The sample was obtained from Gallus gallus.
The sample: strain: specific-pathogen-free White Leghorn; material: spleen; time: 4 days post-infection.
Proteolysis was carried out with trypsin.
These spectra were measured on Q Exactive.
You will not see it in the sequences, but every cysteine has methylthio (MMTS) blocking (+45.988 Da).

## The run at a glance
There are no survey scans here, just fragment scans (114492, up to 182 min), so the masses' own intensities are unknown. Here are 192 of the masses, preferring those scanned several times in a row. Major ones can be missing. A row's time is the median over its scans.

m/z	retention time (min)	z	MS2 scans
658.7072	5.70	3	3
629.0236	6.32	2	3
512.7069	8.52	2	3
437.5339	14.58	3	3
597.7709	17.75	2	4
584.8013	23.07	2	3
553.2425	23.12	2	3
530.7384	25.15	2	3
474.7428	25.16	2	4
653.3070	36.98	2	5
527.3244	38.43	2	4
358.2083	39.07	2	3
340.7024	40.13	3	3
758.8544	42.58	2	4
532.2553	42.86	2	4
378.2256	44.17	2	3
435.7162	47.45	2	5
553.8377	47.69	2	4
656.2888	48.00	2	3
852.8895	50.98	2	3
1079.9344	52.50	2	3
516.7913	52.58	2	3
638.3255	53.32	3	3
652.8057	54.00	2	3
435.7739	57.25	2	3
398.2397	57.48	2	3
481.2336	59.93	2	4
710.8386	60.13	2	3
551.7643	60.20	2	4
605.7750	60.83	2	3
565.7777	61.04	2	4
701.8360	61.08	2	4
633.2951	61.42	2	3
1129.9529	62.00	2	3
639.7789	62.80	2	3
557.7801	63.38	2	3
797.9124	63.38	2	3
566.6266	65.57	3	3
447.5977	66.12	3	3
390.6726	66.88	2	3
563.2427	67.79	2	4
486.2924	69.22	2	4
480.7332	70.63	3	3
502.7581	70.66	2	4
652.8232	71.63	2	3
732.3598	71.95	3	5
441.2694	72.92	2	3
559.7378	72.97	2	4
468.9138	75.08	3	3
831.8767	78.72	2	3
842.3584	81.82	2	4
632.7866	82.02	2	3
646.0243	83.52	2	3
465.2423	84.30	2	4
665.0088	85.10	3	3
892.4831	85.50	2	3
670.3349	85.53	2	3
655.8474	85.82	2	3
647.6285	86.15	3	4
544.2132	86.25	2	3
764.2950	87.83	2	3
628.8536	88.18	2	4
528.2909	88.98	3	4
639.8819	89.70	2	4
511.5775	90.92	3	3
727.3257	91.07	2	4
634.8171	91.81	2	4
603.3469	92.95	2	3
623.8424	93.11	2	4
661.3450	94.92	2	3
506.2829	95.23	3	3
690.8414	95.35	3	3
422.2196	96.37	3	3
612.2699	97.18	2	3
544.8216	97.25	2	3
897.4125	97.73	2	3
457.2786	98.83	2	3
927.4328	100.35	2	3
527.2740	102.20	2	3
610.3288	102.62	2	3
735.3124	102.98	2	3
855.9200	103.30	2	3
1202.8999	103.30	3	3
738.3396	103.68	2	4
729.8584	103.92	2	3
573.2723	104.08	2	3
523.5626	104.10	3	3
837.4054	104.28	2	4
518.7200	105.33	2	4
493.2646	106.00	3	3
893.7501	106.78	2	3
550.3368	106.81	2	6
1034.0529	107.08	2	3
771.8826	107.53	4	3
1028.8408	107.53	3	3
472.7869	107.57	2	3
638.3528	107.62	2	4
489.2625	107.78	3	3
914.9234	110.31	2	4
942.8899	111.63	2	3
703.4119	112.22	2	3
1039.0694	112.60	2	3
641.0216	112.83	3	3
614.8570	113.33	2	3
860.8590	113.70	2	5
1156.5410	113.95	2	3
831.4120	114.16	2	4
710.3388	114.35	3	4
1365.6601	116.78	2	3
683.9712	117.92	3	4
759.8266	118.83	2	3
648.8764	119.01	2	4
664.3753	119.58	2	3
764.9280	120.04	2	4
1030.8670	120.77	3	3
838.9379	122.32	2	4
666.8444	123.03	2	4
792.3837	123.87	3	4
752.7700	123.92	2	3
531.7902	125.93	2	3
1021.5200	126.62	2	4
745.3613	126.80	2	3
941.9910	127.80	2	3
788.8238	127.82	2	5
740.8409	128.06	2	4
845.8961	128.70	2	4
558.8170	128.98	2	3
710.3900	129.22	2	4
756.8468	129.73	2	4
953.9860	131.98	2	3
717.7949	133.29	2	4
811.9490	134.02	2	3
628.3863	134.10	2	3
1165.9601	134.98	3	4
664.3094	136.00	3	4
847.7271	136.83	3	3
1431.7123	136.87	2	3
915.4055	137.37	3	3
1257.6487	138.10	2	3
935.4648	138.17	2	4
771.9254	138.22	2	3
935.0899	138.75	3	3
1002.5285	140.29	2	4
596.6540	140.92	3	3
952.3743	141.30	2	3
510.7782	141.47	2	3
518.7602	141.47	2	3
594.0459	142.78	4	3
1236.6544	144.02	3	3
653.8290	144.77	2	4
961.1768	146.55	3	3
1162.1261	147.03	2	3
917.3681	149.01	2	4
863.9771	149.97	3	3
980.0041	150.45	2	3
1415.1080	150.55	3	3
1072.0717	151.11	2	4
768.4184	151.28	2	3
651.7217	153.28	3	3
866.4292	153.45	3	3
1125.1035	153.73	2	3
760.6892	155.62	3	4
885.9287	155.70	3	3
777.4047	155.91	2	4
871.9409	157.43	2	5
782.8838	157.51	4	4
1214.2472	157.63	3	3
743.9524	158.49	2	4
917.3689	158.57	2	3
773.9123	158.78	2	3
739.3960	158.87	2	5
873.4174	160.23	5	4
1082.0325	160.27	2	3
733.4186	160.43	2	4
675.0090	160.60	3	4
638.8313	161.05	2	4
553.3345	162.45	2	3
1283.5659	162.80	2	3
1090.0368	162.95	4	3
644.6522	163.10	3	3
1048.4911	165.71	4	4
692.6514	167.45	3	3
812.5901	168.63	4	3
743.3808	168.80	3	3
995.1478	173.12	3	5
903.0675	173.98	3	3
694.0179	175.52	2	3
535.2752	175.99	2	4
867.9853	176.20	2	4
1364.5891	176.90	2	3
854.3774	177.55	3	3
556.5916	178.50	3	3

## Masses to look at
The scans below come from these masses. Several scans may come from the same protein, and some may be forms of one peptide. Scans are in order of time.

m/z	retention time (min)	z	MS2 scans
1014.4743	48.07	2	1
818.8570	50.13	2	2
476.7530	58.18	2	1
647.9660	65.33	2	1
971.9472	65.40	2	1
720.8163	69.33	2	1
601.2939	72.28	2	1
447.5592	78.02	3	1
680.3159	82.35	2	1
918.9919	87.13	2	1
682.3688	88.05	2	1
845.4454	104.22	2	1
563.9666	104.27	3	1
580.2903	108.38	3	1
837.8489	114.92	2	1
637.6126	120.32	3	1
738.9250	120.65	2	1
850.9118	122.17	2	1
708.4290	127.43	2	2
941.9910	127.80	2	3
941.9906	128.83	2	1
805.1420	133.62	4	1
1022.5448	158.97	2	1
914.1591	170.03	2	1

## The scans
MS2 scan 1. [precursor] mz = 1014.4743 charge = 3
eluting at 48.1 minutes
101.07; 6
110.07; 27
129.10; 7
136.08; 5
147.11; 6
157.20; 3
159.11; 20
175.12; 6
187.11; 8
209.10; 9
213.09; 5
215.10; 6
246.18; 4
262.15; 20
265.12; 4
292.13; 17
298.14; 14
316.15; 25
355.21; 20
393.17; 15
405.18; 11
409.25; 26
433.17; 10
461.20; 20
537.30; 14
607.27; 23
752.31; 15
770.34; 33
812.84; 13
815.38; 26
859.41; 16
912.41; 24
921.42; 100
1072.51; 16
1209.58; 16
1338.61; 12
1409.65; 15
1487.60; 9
Sequences that fit: none found

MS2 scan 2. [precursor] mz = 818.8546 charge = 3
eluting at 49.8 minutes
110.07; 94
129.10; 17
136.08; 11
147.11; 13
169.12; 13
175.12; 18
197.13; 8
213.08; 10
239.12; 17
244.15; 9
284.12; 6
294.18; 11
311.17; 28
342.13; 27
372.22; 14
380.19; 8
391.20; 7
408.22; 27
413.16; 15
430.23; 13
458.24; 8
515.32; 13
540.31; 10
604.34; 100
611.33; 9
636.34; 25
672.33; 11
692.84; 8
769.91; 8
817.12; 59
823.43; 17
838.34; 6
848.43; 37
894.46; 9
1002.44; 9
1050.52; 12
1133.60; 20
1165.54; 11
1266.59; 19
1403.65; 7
Sequences that fit: no peptide assigned

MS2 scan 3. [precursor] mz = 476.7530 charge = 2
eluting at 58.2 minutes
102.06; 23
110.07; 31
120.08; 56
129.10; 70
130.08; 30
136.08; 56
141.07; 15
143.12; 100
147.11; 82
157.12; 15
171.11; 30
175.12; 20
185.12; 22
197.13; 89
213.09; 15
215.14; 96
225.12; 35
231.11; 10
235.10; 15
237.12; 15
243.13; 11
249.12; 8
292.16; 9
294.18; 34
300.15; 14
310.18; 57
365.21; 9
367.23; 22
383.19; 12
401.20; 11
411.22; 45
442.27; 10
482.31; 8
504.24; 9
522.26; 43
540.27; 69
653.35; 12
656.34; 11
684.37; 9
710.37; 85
Sequences that fit:
* ELGIETYK	high, 99%
Fragment annotation:
- int. LG-CO, 143.12
- a2, 215.14
- y6, 710.37
- y1, 147.11
- y4, 540.27
- y2, 310.18
- imm Y, 136.08
- y3, 411.22
- y4-H2O, 522.26
- b2-H2O, 225.12
- int. LG, 171.11
- y1-NH3, 130.08
- a1, 102.06
- y5, 653.35
- int. GIET, 401.20
- b2, 243.13
- y2-H2O, 292.16

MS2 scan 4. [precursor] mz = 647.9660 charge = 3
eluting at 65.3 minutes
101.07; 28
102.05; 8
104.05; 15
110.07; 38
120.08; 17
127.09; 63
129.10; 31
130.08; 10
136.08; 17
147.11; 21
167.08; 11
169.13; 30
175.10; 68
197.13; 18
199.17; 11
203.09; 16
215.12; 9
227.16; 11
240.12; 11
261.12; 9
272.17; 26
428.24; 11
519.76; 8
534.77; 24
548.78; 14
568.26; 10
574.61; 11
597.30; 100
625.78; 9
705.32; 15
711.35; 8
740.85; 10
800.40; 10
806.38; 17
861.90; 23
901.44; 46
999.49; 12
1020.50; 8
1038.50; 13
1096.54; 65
Sequences that fit:
* AMQMEEALHPVHYEEK	fairly high, 90%
Fragment annotation:
- y7, 901.44
- imm H, 110.07
- imm Q, 101.07
- y14-NH3(2+), 861.90
- imm Y, 136.08
- y13(2+), 806.38
- b2, 203.09
- imm M, 104.05
- y5, 705.32
- y8, 1038.50
- y4, 568.26
- y12(2+), 740.85
- y8-H2O, 1020.50
- y8(2+), 519.76

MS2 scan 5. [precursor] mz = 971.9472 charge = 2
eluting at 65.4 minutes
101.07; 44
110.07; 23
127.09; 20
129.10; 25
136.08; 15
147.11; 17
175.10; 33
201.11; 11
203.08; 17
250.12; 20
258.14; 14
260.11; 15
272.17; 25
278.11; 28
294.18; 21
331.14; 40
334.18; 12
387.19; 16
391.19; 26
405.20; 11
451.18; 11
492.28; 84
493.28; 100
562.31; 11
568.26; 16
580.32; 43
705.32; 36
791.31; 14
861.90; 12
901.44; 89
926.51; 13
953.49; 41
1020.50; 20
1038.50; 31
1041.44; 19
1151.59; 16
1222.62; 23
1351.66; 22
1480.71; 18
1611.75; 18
Sequences that fit:
* AMQMEEALHPVHYEEK isolated at M+1	high, 99%
Fragment annotation:
- y7, 901.44
- imm Q, 101.07
- b3, 331.14
- y5, 705.32
- y8, 1038.50
- y1-H2O, 129.10
- imm H, 110.07
- y10, 1222.62
- y11, 1351.66
- y8-H2O, 1020.50
- b9, 1041.44
- y12, 1480.71
- y13, 1611.75
- b2, 203.08
- y1, 147.11
- y4, 568.26
- y9, 1151.59
- imm Y, 136.08
- int. MQ, 260.11
- b7, 791.31
- y2-H2O, 258.14
- y14-NH3(2+), 861.90
- y3, 405.20

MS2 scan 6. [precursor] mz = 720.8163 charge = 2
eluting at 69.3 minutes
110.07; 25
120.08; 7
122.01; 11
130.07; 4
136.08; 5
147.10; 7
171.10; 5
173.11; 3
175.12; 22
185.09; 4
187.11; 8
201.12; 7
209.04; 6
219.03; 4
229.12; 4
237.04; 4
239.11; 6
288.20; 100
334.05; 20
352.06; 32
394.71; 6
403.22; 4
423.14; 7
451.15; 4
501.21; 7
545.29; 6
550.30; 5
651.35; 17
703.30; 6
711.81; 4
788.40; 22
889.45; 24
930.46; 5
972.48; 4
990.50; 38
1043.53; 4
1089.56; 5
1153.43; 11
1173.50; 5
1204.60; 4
Sequences that fit:
* CSDVTTHTFDIR	high, 99%
Fragment annotation:
- y2, 288.20
- y8, 990.50
- b3, 352.06
- imm H, 110.07
- y7, 889.45
- y1, 175.12
- y6, 788.40
- b3-H2O, 334.05
- y5, 651.35
- a1, 122.01
- b10, 1153.43
- int. HTFD, 501.21
- imm F, 120.08
- y6(2+), 394.71
- int. TH, 239.11
- a2, 209.04
- y9(2+), 545.29
- y9, 1089.56
- y4, 550.30
- precursor-H2O(2+), 711.81
- b2-H2O, 219.03
- y10, 1204.60
- b2, 237.04
- y8-H2O, 972.48

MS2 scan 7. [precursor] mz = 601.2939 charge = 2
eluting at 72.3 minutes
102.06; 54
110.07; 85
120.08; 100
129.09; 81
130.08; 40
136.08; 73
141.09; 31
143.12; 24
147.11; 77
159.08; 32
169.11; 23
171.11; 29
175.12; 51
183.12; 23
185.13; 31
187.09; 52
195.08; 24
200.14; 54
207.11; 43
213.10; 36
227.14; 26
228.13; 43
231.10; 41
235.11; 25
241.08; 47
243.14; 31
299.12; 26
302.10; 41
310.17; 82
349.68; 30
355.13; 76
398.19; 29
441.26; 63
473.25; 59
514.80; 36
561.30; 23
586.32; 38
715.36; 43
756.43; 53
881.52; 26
Sequences that fit:
* EENLEIYYK isolated at M+1	high, 99%
Fragment annotation:
- y2, 310.17
- y1, 147.11
- imm Y, 136.08
- y3, 473.25
- a1, 102.06
- b2-H2O, 241.08
- y5, 715.36
- a2, 231.10
- y4, 586.32

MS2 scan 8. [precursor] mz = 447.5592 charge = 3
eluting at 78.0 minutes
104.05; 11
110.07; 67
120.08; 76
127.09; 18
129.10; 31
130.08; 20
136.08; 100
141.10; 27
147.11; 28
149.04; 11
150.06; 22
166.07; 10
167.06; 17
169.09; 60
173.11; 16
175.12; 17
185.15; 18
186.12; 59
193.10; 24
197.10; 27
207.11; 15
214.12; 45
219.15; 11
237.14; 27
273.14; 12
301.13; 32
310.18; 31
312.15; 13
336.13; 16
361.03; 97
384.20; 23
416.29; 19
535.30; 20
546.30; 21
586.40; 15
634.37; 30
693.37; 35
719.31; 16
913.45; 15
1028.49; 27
Sequences that fit:
* VNVDGYFVHYK	high, 99%
Fragment annotation:
- imm Y, 136.08
- imm F, 120.08
- imm H, 110.07
- a2, 186.12
- b2, 214.12
- y5, 693.37
- int. HY, 301.13
- y1-H2O, 129.10
- y2, 310.18
- y1, 147.11
- y8, 1028.49
- int. VH, 237.14
- int. FVH, 384.20
- y4, 546.30
- y7, 913.45
- int. HY-CO, 273.14

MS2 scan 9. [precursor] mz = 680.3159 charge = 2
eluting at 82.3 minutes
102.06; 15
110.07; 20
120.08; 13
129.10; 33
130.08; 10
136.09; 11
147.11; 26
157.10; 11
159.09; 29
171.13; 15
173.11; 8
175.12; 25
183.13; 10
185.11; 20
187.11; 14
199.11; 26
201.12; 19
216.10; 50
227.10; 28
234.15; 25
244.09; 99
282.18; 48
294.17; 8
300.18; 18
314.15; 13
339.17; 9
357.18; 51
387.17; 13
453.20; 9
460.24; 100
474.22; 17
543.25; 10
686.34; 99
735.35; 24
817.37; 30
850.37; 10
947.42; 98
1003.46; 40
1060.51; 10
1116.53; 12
Sequences that fit:
* NEIWMPEPESK	high, 99%
Fragment annotation:
- y4, 460.24
- b2, 244.09
- y6, 686.34
- b3, 357.18
- a2, 216.10
- y8, 1003.46
- y7, 817.37
- imm W, 159.09
- int. PE, 227.10
- int. PE-CO, 199.11
- y2, 234.15
- imm E, 102.06
- y9, 1116.53
- b4, 543.25
- int. PEPE, 453.20
- b3-H2O, 339.17

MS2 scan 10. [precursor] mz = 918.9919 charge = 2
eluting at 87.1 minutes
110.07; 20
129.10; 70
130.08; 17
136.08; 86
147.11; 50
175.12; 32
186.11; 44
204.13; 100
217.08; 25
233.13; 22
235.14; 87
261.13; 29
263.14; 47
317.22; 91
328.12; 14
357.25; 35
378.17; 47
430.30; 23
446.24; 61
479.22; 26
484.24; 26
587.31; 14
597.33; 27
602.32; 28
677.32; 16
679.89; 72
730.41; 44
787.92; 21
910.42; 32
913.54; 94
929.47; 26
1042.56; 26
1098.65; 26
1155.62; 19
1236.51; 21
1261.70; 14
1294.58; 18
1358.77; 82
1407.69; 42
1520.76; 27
Sequences that fit:
* YVDTPYGKPSDALILGK	high, 99%
Fragment annotation:
- y2, 204.13
- y9, 913.54
- y3, 317.22
- a2, 235.14
- imm Y, 136.08
- y13, 1358.77
- y13(2+), 679.89
- int. PYGK, 446.24
- y1, 147.11
- b3, 378.17
- b2, 263.14
- y14(2+), 730.41
- b13, 1407.69
- b14, 1520.76
- int. PSDALI, 597.33
- b4, 479.22
- int. PSDAL, 484.24
- y11, 1098.65
- int. DT, 217.08
- y4, 430.30
- y15(2+), 787.92
- b12, 1294.58
- y1-NH3, 130.08
- y12, 1261.70

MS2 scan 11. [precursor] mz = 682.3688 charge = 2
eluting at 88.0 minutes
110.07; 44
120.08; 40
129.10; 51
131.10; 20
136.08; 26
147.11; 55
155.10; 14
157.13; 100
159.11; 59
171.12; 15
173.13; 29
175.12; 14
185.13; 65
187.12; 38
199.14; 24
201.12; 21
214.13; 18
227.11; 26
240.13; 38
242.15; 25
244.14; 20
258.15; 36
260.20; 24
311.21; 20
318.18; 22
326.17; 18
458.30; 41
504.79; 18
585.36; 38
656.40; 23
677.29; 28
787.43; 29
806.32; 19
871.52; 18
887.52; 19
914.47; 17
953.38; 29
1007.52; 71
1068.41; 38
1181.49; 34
Sequences that fit:
* VGTVGYMAPEVLK	high, 99%
Fragment annotation:
- y9, 1007.52
- y1, 147.11
- a2, 129.10
- y5, 585.36
- b3-H2O, 240.13
- b3, 258.15
- y7, 787.43
- imm Y, 136.08
- y2, 260.20
- y6, 656.40
- int. PEV, 326.17
Apparently also in the isolation window: ALLDFEDEDGNK (2+), giving b2 185.13, y3 318.18, y7 806.32, y8 953.38, y9 1068.41, y10 1181.49

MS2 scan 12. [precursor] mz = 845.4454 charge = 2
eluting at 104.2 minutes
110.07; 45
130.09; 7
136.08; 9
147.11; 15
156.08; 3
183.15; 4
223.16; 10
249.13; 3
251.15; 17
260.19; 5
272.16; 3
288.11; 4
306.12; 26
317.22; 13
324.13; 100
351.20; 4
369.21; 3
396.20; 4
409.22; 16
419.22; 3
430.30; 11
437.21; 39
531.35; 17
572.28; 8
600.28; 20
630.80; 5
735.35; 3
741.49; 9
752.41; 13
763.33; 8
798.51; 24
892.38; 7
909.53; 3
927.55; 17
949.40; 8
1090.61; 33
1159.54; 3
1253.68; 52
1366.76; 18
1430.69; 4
Sequences that fit:
* GEHLYYEGPITLGIK	high, 99%
Fragment annotation:
- b3, 324.13
- y11, 1253.68
- imm H, 110.07
- b4, 437.21
- y10, 1090.61
- b3-H2O, 306.12
- y8, 798.51
- b5, 600.28
- y12, 1366.76
- y9, 927.55
- y5, 531.35
- int. HL, 251.15
- a4, 409.22
- y1, 147.11
- y3, 317.22
- y13(2+), 752.41
- y4, 430.30
- int. HL-CO, 223.16
- imm Y, 136.08
- y7, 741.49
- b6, 763.33
- a5, 572.28
- b8, 949.40
- b7, 892.38
- y1-NH3, 130.09
- b11(2+), 630.80
- b13, 1430.69
- int. TLG, 272.16
- b10, 1159.54
- a6, 735.35
- int. GPIT, 369.21

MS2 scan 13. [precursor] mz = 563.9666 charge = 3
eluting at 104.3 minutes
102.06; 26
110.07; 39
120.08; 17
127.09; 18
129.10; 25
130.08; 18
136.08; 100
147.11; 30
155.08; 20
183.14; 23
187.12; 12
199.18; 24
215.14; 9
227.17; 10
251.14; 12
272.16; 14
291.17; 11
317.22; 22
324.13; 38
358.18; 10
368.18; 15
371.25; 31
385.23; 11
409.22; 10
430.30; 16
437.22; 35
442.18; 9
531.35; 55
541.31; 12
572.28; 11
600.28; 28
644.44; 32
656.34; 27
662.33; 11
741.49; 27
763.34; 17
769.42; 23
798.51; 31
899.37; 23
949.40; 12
The same neutral mass as scan 12, at another charge and at about the same time. Shared peaks include scan 12's b5, b6, b8, y3, y4, y5, y7 and y8.
Sequences that fit:
* GEHLYYEGPITLGIK	high, 99%
Fragment annotation:
- imm Y, 136.08
- y5, 531.35
- imm H, 110.07
- b3, 324.13
- b4, 437.22
- y6, 644.44
- y7(2+), 371.25
- y8, 798.51
- b5, 600.28
- y7, 741.49
- imm E, 102.06
- y3, 317.22
- b6, 763.34
- y4, 430.30
- int. TLG, 272.16
- b8, 949.40
- a5, 572.28
- a4, 409.22
- int. IT, 215.14

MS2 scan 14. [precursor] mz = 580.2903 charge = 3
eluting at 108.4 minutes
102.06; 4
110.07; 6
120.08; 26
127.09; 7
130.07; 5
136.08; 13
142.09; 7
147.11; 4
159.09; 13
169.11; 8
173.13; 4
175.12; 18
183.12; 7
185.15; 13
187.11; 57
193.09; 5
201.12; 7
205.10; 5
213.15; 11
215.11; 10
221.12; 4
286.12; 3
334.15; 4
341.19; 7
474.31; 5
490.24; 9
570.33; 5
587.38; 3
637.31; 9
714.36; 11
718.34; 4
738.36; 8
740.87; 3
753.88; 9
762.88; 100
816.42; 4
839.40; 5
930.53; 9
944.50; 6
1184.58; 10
Sequences that fit:
* DVPSRPFTTTFWER	high, 99%
Fragment annotation:
- y12(2+), 762.88
- a2, 187.11
- imm F, 120.08
- y1, 175.12
- imm W, 159.09
- y11(2+), 714.36
- y9, 1184.58
- y4, 637.31
- y12-H2O(2+), 753.88
- y3, 490.24
- y5, 738.36
- int. PSR, 341.19
- y6, 839.40
- imm E, 102.06

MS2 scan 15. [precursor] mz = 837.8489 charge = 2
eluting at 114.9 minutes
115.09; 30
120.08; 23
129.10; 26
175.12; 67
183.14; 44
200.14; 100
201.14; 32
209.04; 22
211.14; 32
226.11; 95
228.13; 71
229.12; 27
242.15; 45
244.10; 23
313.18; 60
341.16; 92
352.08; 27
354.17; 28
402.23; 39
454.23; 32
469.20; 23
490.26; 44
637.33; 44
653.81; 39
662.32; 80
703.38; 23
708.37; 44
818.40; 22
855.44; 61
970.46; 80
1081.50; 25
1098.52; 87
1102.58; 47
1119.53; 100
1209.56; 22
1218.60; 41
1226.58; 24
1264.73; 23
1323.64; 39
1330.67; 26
Sequences that fit:
* SCDPQQDFAFSIDR	high, 99%
Fragment annotation:
- y9, 1098.52
- y8, 970.46
- y11(2+), 662.32
- y1, 175.12
- y7, 855.44
- y5, 637.33
- y6, 708.37
- y4, 490.26
- y11-NH3(2+), 653.81
- y11, 1323.64
- y9-NH3, 1081.50
- y10, 1226.58
- int. DPQQ, 469.20
- imm F, 120.08
- y10-NH3, 1209.56

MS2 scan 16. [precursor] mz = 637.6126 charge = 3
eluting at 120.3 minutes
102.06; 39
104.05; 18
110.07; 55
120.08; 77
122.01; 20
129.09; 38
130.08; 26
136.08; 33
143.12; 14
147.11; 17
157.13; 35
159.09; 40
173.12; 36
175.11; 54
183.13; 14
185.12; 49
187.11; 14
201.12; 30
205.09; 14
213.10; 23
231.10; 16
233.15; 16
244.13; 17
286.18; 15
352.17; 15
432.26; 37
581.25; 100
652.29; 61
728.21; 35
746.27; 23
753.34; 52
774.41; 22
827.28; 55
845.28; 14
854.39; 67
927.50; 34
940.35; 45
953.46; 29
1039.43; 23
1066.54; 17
Sequences that fit:
* EENCSHVLVTTACGSLR	fairly high, 90%
Fragment annotation:
- y5, 581.25
- y8, 854.39
- y6, 652.29
- imm H, 110.07
- b7-H2O, 827.28
- y7, 753.34
- a1, 102.06
- y4, 432.26
- b6-H2O, 728.21
- int. VT, 201.12
- y9, 953.46
- b9-H2O, 1039.43
- y10, 1066.54

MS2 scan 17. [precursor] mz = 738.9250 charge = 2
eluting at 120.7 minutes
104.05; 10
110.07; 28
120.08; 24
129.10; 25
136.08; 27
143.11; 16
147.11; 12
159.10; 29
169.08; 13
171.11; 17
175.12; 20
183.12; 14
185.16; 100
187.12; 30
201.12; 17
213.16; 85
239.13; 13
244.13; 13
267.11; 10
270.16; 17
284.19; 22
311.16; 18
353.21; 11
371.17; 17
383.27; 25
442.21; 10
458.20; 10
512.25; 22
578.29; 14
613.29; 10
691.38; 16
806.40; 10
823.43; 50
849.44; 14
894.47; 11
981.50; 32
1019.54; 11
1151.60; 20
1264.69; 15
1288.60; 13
Sequences that fit: no peptide assigned

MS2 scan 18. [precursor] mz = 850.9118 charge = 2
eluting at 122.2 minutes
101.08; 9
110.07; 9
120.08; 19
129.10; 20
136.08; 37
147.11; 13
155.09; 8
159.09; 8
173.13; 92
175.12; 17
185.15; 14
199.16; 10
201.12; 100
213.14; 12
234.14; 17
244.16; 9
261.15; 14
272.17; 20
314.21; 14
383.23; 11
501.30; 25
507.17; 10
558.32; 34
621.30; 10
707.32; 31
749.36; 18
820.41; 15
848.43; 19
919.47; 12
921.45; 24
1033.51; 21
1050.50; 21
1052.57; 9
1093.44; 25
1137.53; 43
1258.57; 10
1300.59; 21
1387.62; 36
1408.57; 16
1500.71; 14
Sequences that fit:
* TVLSYSETLCGPGLSK	high, 99%
Fragment annotation:
- b2, 201.12
- a2, 173.13
- y11, 1137.53
- imm Y, 136.08
- y13, 1387.62
- y6, 558.32
- y7, 707.32
- y5, 501.30
- y9, 921.45
- y12, 1300.59
- y10, 1050.50
- y2, 234.14
- y8, 820.41
- y14, 1500.71
- b3, 314.21
- y1, 147.11
- b4-H2O, 383.23

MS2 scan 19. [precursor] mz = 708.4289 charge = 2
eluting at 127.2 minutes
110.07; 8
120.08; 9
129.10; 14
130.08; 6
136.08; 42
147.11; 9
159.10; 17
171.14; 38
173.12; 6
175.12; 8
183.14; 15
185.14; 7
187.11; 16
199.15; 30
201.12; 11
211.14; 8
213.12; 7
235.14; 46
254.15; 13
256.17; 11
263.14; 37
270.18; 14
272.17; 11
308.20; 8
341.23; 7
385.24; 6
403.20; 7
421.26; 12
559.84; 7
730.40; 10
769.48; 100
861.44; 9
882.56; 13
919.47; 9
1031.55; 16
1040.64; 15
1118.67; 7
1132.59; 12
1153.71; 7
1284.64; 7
Sequences that fit:
* YVISAIPPILTTK	fairly high, 90%
Fragment annotation:
- y7, 769.48
- a2, 235.14
- imm Y, 136.08
- b2, 263.14
- y10, 1040.64
- y1-H2O, 129.10
- y8, 882.56
- y1, 147.11
- int. IPP, 308.20
- int. IP, 211.14
- y11, 1153.71
- y7(2+), 385.24

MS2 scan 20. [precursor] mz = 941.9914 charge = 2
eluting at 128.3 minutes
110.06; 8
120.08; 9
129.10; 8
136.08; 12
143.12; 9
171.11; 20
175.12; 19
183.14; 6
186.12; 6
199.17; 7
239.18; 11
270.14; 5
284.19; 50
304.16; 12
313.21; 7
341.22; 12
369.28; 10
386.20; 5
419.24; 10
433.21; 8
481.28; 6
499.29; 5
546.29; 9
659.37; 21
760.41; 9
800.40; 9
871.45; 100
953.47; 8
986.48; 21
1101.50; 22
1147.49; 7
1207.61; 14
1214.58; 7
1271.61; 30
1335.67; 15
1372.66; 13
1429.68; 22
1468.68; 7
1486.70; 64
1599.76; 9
Sequences that fit:
* IGIIGGTGLDDPDILEER	high, 99%
Fragment annotation:
- y7, 871.45
- y14, 1486.70
- b3, 284.19
- y11, 1271.61
- y9, 1101.50
- y13, 1429.68
- y5, 659.37
- y8, 986.48
- y1, 175.12
- y12, 1372.66
- y2, 304.16
- int. GIIG, 341.22
- y4, 546.29
- y15(2+), 800.40
- a2, 143.12
- y3, 433.21
- y10, 1214.58
- y14-H2O, 1468.68

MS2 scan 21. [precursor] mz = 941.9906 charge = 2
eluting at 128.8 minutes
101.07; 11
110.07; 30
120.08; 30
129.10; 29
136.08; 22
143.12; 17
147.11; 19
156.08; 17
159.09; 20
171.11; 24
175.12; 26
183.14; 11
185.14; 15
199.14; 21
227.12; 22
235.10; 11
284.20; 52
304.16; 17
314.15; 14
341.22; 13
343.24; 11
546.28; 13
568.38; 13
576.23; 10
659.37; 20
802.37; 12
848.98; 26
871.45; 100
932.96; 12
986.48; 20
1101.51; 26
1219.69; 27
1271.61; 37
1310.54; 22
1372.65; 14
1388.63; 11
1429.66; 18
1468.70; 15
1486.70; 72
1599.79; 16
Same precursor as scan 20. Recurring here: that scan's y4, y5, y7, y8, y9, y11, y12 and y14.
Sequences that fit:
* IGIIGGTGLDDPDILEER	high, 99%
Fragment annotation:
- y7, 871.45
- y14, 1486.70
- b3, 284.20
- y11, 1271.61
- y9, 1101.51
- y1, 175.12
- b2, 171.11
- y8, 986.48
- y5, 659.37
- a2, 143.12
- y2, 304.16
- y15, 1599.79
- y14-H2O, 1468.70
- y12, 1372.65
- y4, 546.28
- int. GIIG, 341.22

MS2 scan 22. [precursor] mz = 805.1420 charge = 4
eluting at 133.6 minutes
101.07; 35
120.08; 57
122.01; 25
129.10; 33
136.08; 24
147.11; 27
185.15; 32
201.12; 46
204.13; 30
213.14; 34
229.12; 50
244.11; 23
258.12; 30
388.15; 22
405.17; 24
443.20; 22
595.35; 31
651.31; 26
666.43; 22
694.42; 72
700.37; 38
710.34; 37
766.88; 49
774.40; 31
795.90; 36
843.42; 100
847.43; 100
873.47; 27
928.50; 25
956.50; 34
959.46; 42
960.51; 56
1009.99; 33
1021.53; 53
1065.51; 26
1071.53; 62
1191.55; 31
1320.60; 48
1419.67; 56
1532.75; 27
Sequences that fit:
* LERPVVCIDQTGDNVIVETLNHETYEGK	fairly high, 90%
Fragment annotation:
- b7, 843.42
- b6, 694.42
- b9, 1071.53
- y12, 1419.67
- int. ID, 229.12
- y13(2+), 766.88
- y11, 1320.60
- y17(2+), 959.46
- y12(2+), 710.34
- imm Q, 101.07
- b8, 956.50
- y18(2+), 1009.99
- b5, 595.35
- y10, 1191.55
- y2, 204.13
- y1, 147.11
- y13, 1532.75
- y19-NH3(2+), 1065.51
- a8, 928.50
- imm Y, 136.08
- a6, 666.43

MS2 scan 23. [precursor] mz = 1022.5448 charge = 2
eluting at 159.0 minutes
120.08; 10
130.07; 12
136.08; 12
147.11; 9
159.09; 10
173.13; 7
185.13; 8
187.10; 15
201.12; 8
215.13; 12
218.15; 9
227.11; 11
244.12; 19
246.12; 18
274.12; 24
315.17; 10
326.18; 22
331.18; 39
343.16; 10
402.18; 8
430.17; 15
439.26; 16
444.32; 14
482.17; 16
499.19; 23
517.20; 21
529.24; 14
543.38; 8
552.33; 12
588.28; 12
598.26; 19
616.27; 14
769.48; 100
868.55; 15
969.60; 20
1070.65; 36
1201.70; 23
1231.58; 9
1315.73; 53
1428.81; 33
Sequences that fit:
* SWGADVINMTTVPEVILAK	high, 99%
Fragment annotation:
- y7, 769.48
- y12, 1315.73
- y10, 1070.65
- y13, 1428.81
- b2, 274.12
- b5-H2O, 499.19
- y11, 1201.70
- b5, 517.20
- y9, 969.60
- b6-H2O, 598.26
- int. PEVI, 439.26
- int. WGAD, 430.17
- y8, 868.55
- b6, 616.27
- y4, 444.32
- a6, 588.28
- int. GADV, 343.16
- imm W, 159.09
- y1, 147.11
- y2, 218.15
- b4, 402.18
- y5, 543.38
- int. LA, 185.13
- y2-NH3, 201.12

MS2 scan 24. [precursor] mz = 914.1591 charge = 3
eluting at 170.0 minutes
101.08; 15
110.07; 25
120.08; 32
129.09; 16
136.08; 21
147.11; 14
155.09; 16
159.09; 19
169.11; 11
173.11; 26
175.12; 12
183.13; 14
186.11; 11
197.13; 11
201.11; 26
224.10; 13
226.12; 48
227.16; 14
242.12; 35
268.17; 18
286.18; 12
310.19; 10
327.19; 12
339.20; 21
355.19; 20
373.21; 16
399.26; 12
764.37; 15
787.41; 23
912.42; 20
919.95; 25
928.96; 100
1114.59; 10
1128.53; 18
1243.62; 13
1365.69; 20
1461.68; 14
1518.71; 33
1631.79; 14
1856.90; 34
Sequences that fit:
* ATSILLTAIPQIGSMEWTDTLHTLK	fairly high, 90%
Fragment annotation:
- y16(2+), 928.96
- y16, 1856.90
- y13, 1518.71
- y16-H2O(2+), 919.95
- imm H, 110.07
- b4-H2O, 355.19
- imm W, 159.09
- int. LTA-H2O, 268.17
- b4, 373.21
- y14, 1631.79
- y1, 147.11
- y12, 1461.68
- y10, 1243.62
- int. LTA, 286.18
- y9, 1114.59

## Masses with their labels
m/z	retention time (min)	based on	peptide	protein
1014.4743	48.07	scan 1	unassigned	-
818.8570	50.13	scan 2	unassigned	-
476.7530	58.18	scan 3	ELGIETYK	MAOA
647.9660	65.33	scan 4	AMQMEEALHPVHYEEK	MAOA
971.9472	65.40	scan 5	AMQMEEALHPVHYEEK isolated at M+1	MAOA
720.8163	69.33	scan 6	CSDVTTHTFDIR	LY86
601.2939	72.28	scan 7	EENLEIYYK isolated at M+1	LY86
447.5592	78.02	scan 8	VNVDGYFVHYK	MAOA
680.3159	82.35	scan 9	NEIWMPEPESK	MAOA
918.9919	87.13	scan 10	YVDTPYGKPSDALILGK	MTAP
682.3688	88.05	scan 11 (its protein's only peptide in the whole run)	VGTVGYMAPEVLK	GRK4 (rests on one peptide)
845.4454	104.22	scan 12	GEHLYYEGPITLGIK	LY86
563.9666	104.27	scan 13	GEHLYYEGPITLGIK	LY86
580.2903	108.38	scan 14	DVPSRPFTTTFWER	MAOA
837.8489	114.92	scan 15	SCDPQQDFAFSIDR	LY86
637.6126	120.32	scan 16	EENCSHVLVTTACGSLR	MTAP
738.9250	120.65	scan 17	unassigned	-
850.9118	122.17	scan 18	TVLSYSETLCGPGLSK	LY86
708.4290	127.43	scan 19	YVISAIPPILTTK	MAOA
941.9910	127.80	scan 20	IGIIGGTGLDDPDILEER	MTAP
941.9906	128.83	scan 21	IGIIGGTGLDDPDILEER	MTAP
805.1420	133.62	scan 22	LERPVVCIDQTGDNVIVETLNHETYEGK	MAOA
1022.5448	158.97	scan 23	SWGADVINMTTVPEVILAK	MTAP
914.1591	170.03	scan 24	ATSILLTAIPQIGSMEWTDTLHTLK	MTAP

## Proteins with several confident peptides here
- Scans 3, 4, 5, 8, 9, 14, 19 and 22: 7 peptides of Amine oxidase (MAOA, A0A8V0YBI7). These scans cover residues 85-103, 242-282, 382-397 and 471-495 of its 532 residues.
- Scans 6, 7, 12, 13, 15 and 18: 5 peptides of Lymphocyte antigen 86 (LY86, Q90890). These scans cover residues 30-64, 88-103 and 112-126 of its 160 residues.
- Scans 10, 16, 20, 21, 23 and 24: 5 peptides of S-methyl-5'-thioadenosine phosphorylase (MTAP, A0A8V0X6U4). These scans cover residues 24-41, 45-61, 95-111, 200-218 and 259-283 of its 295 residues.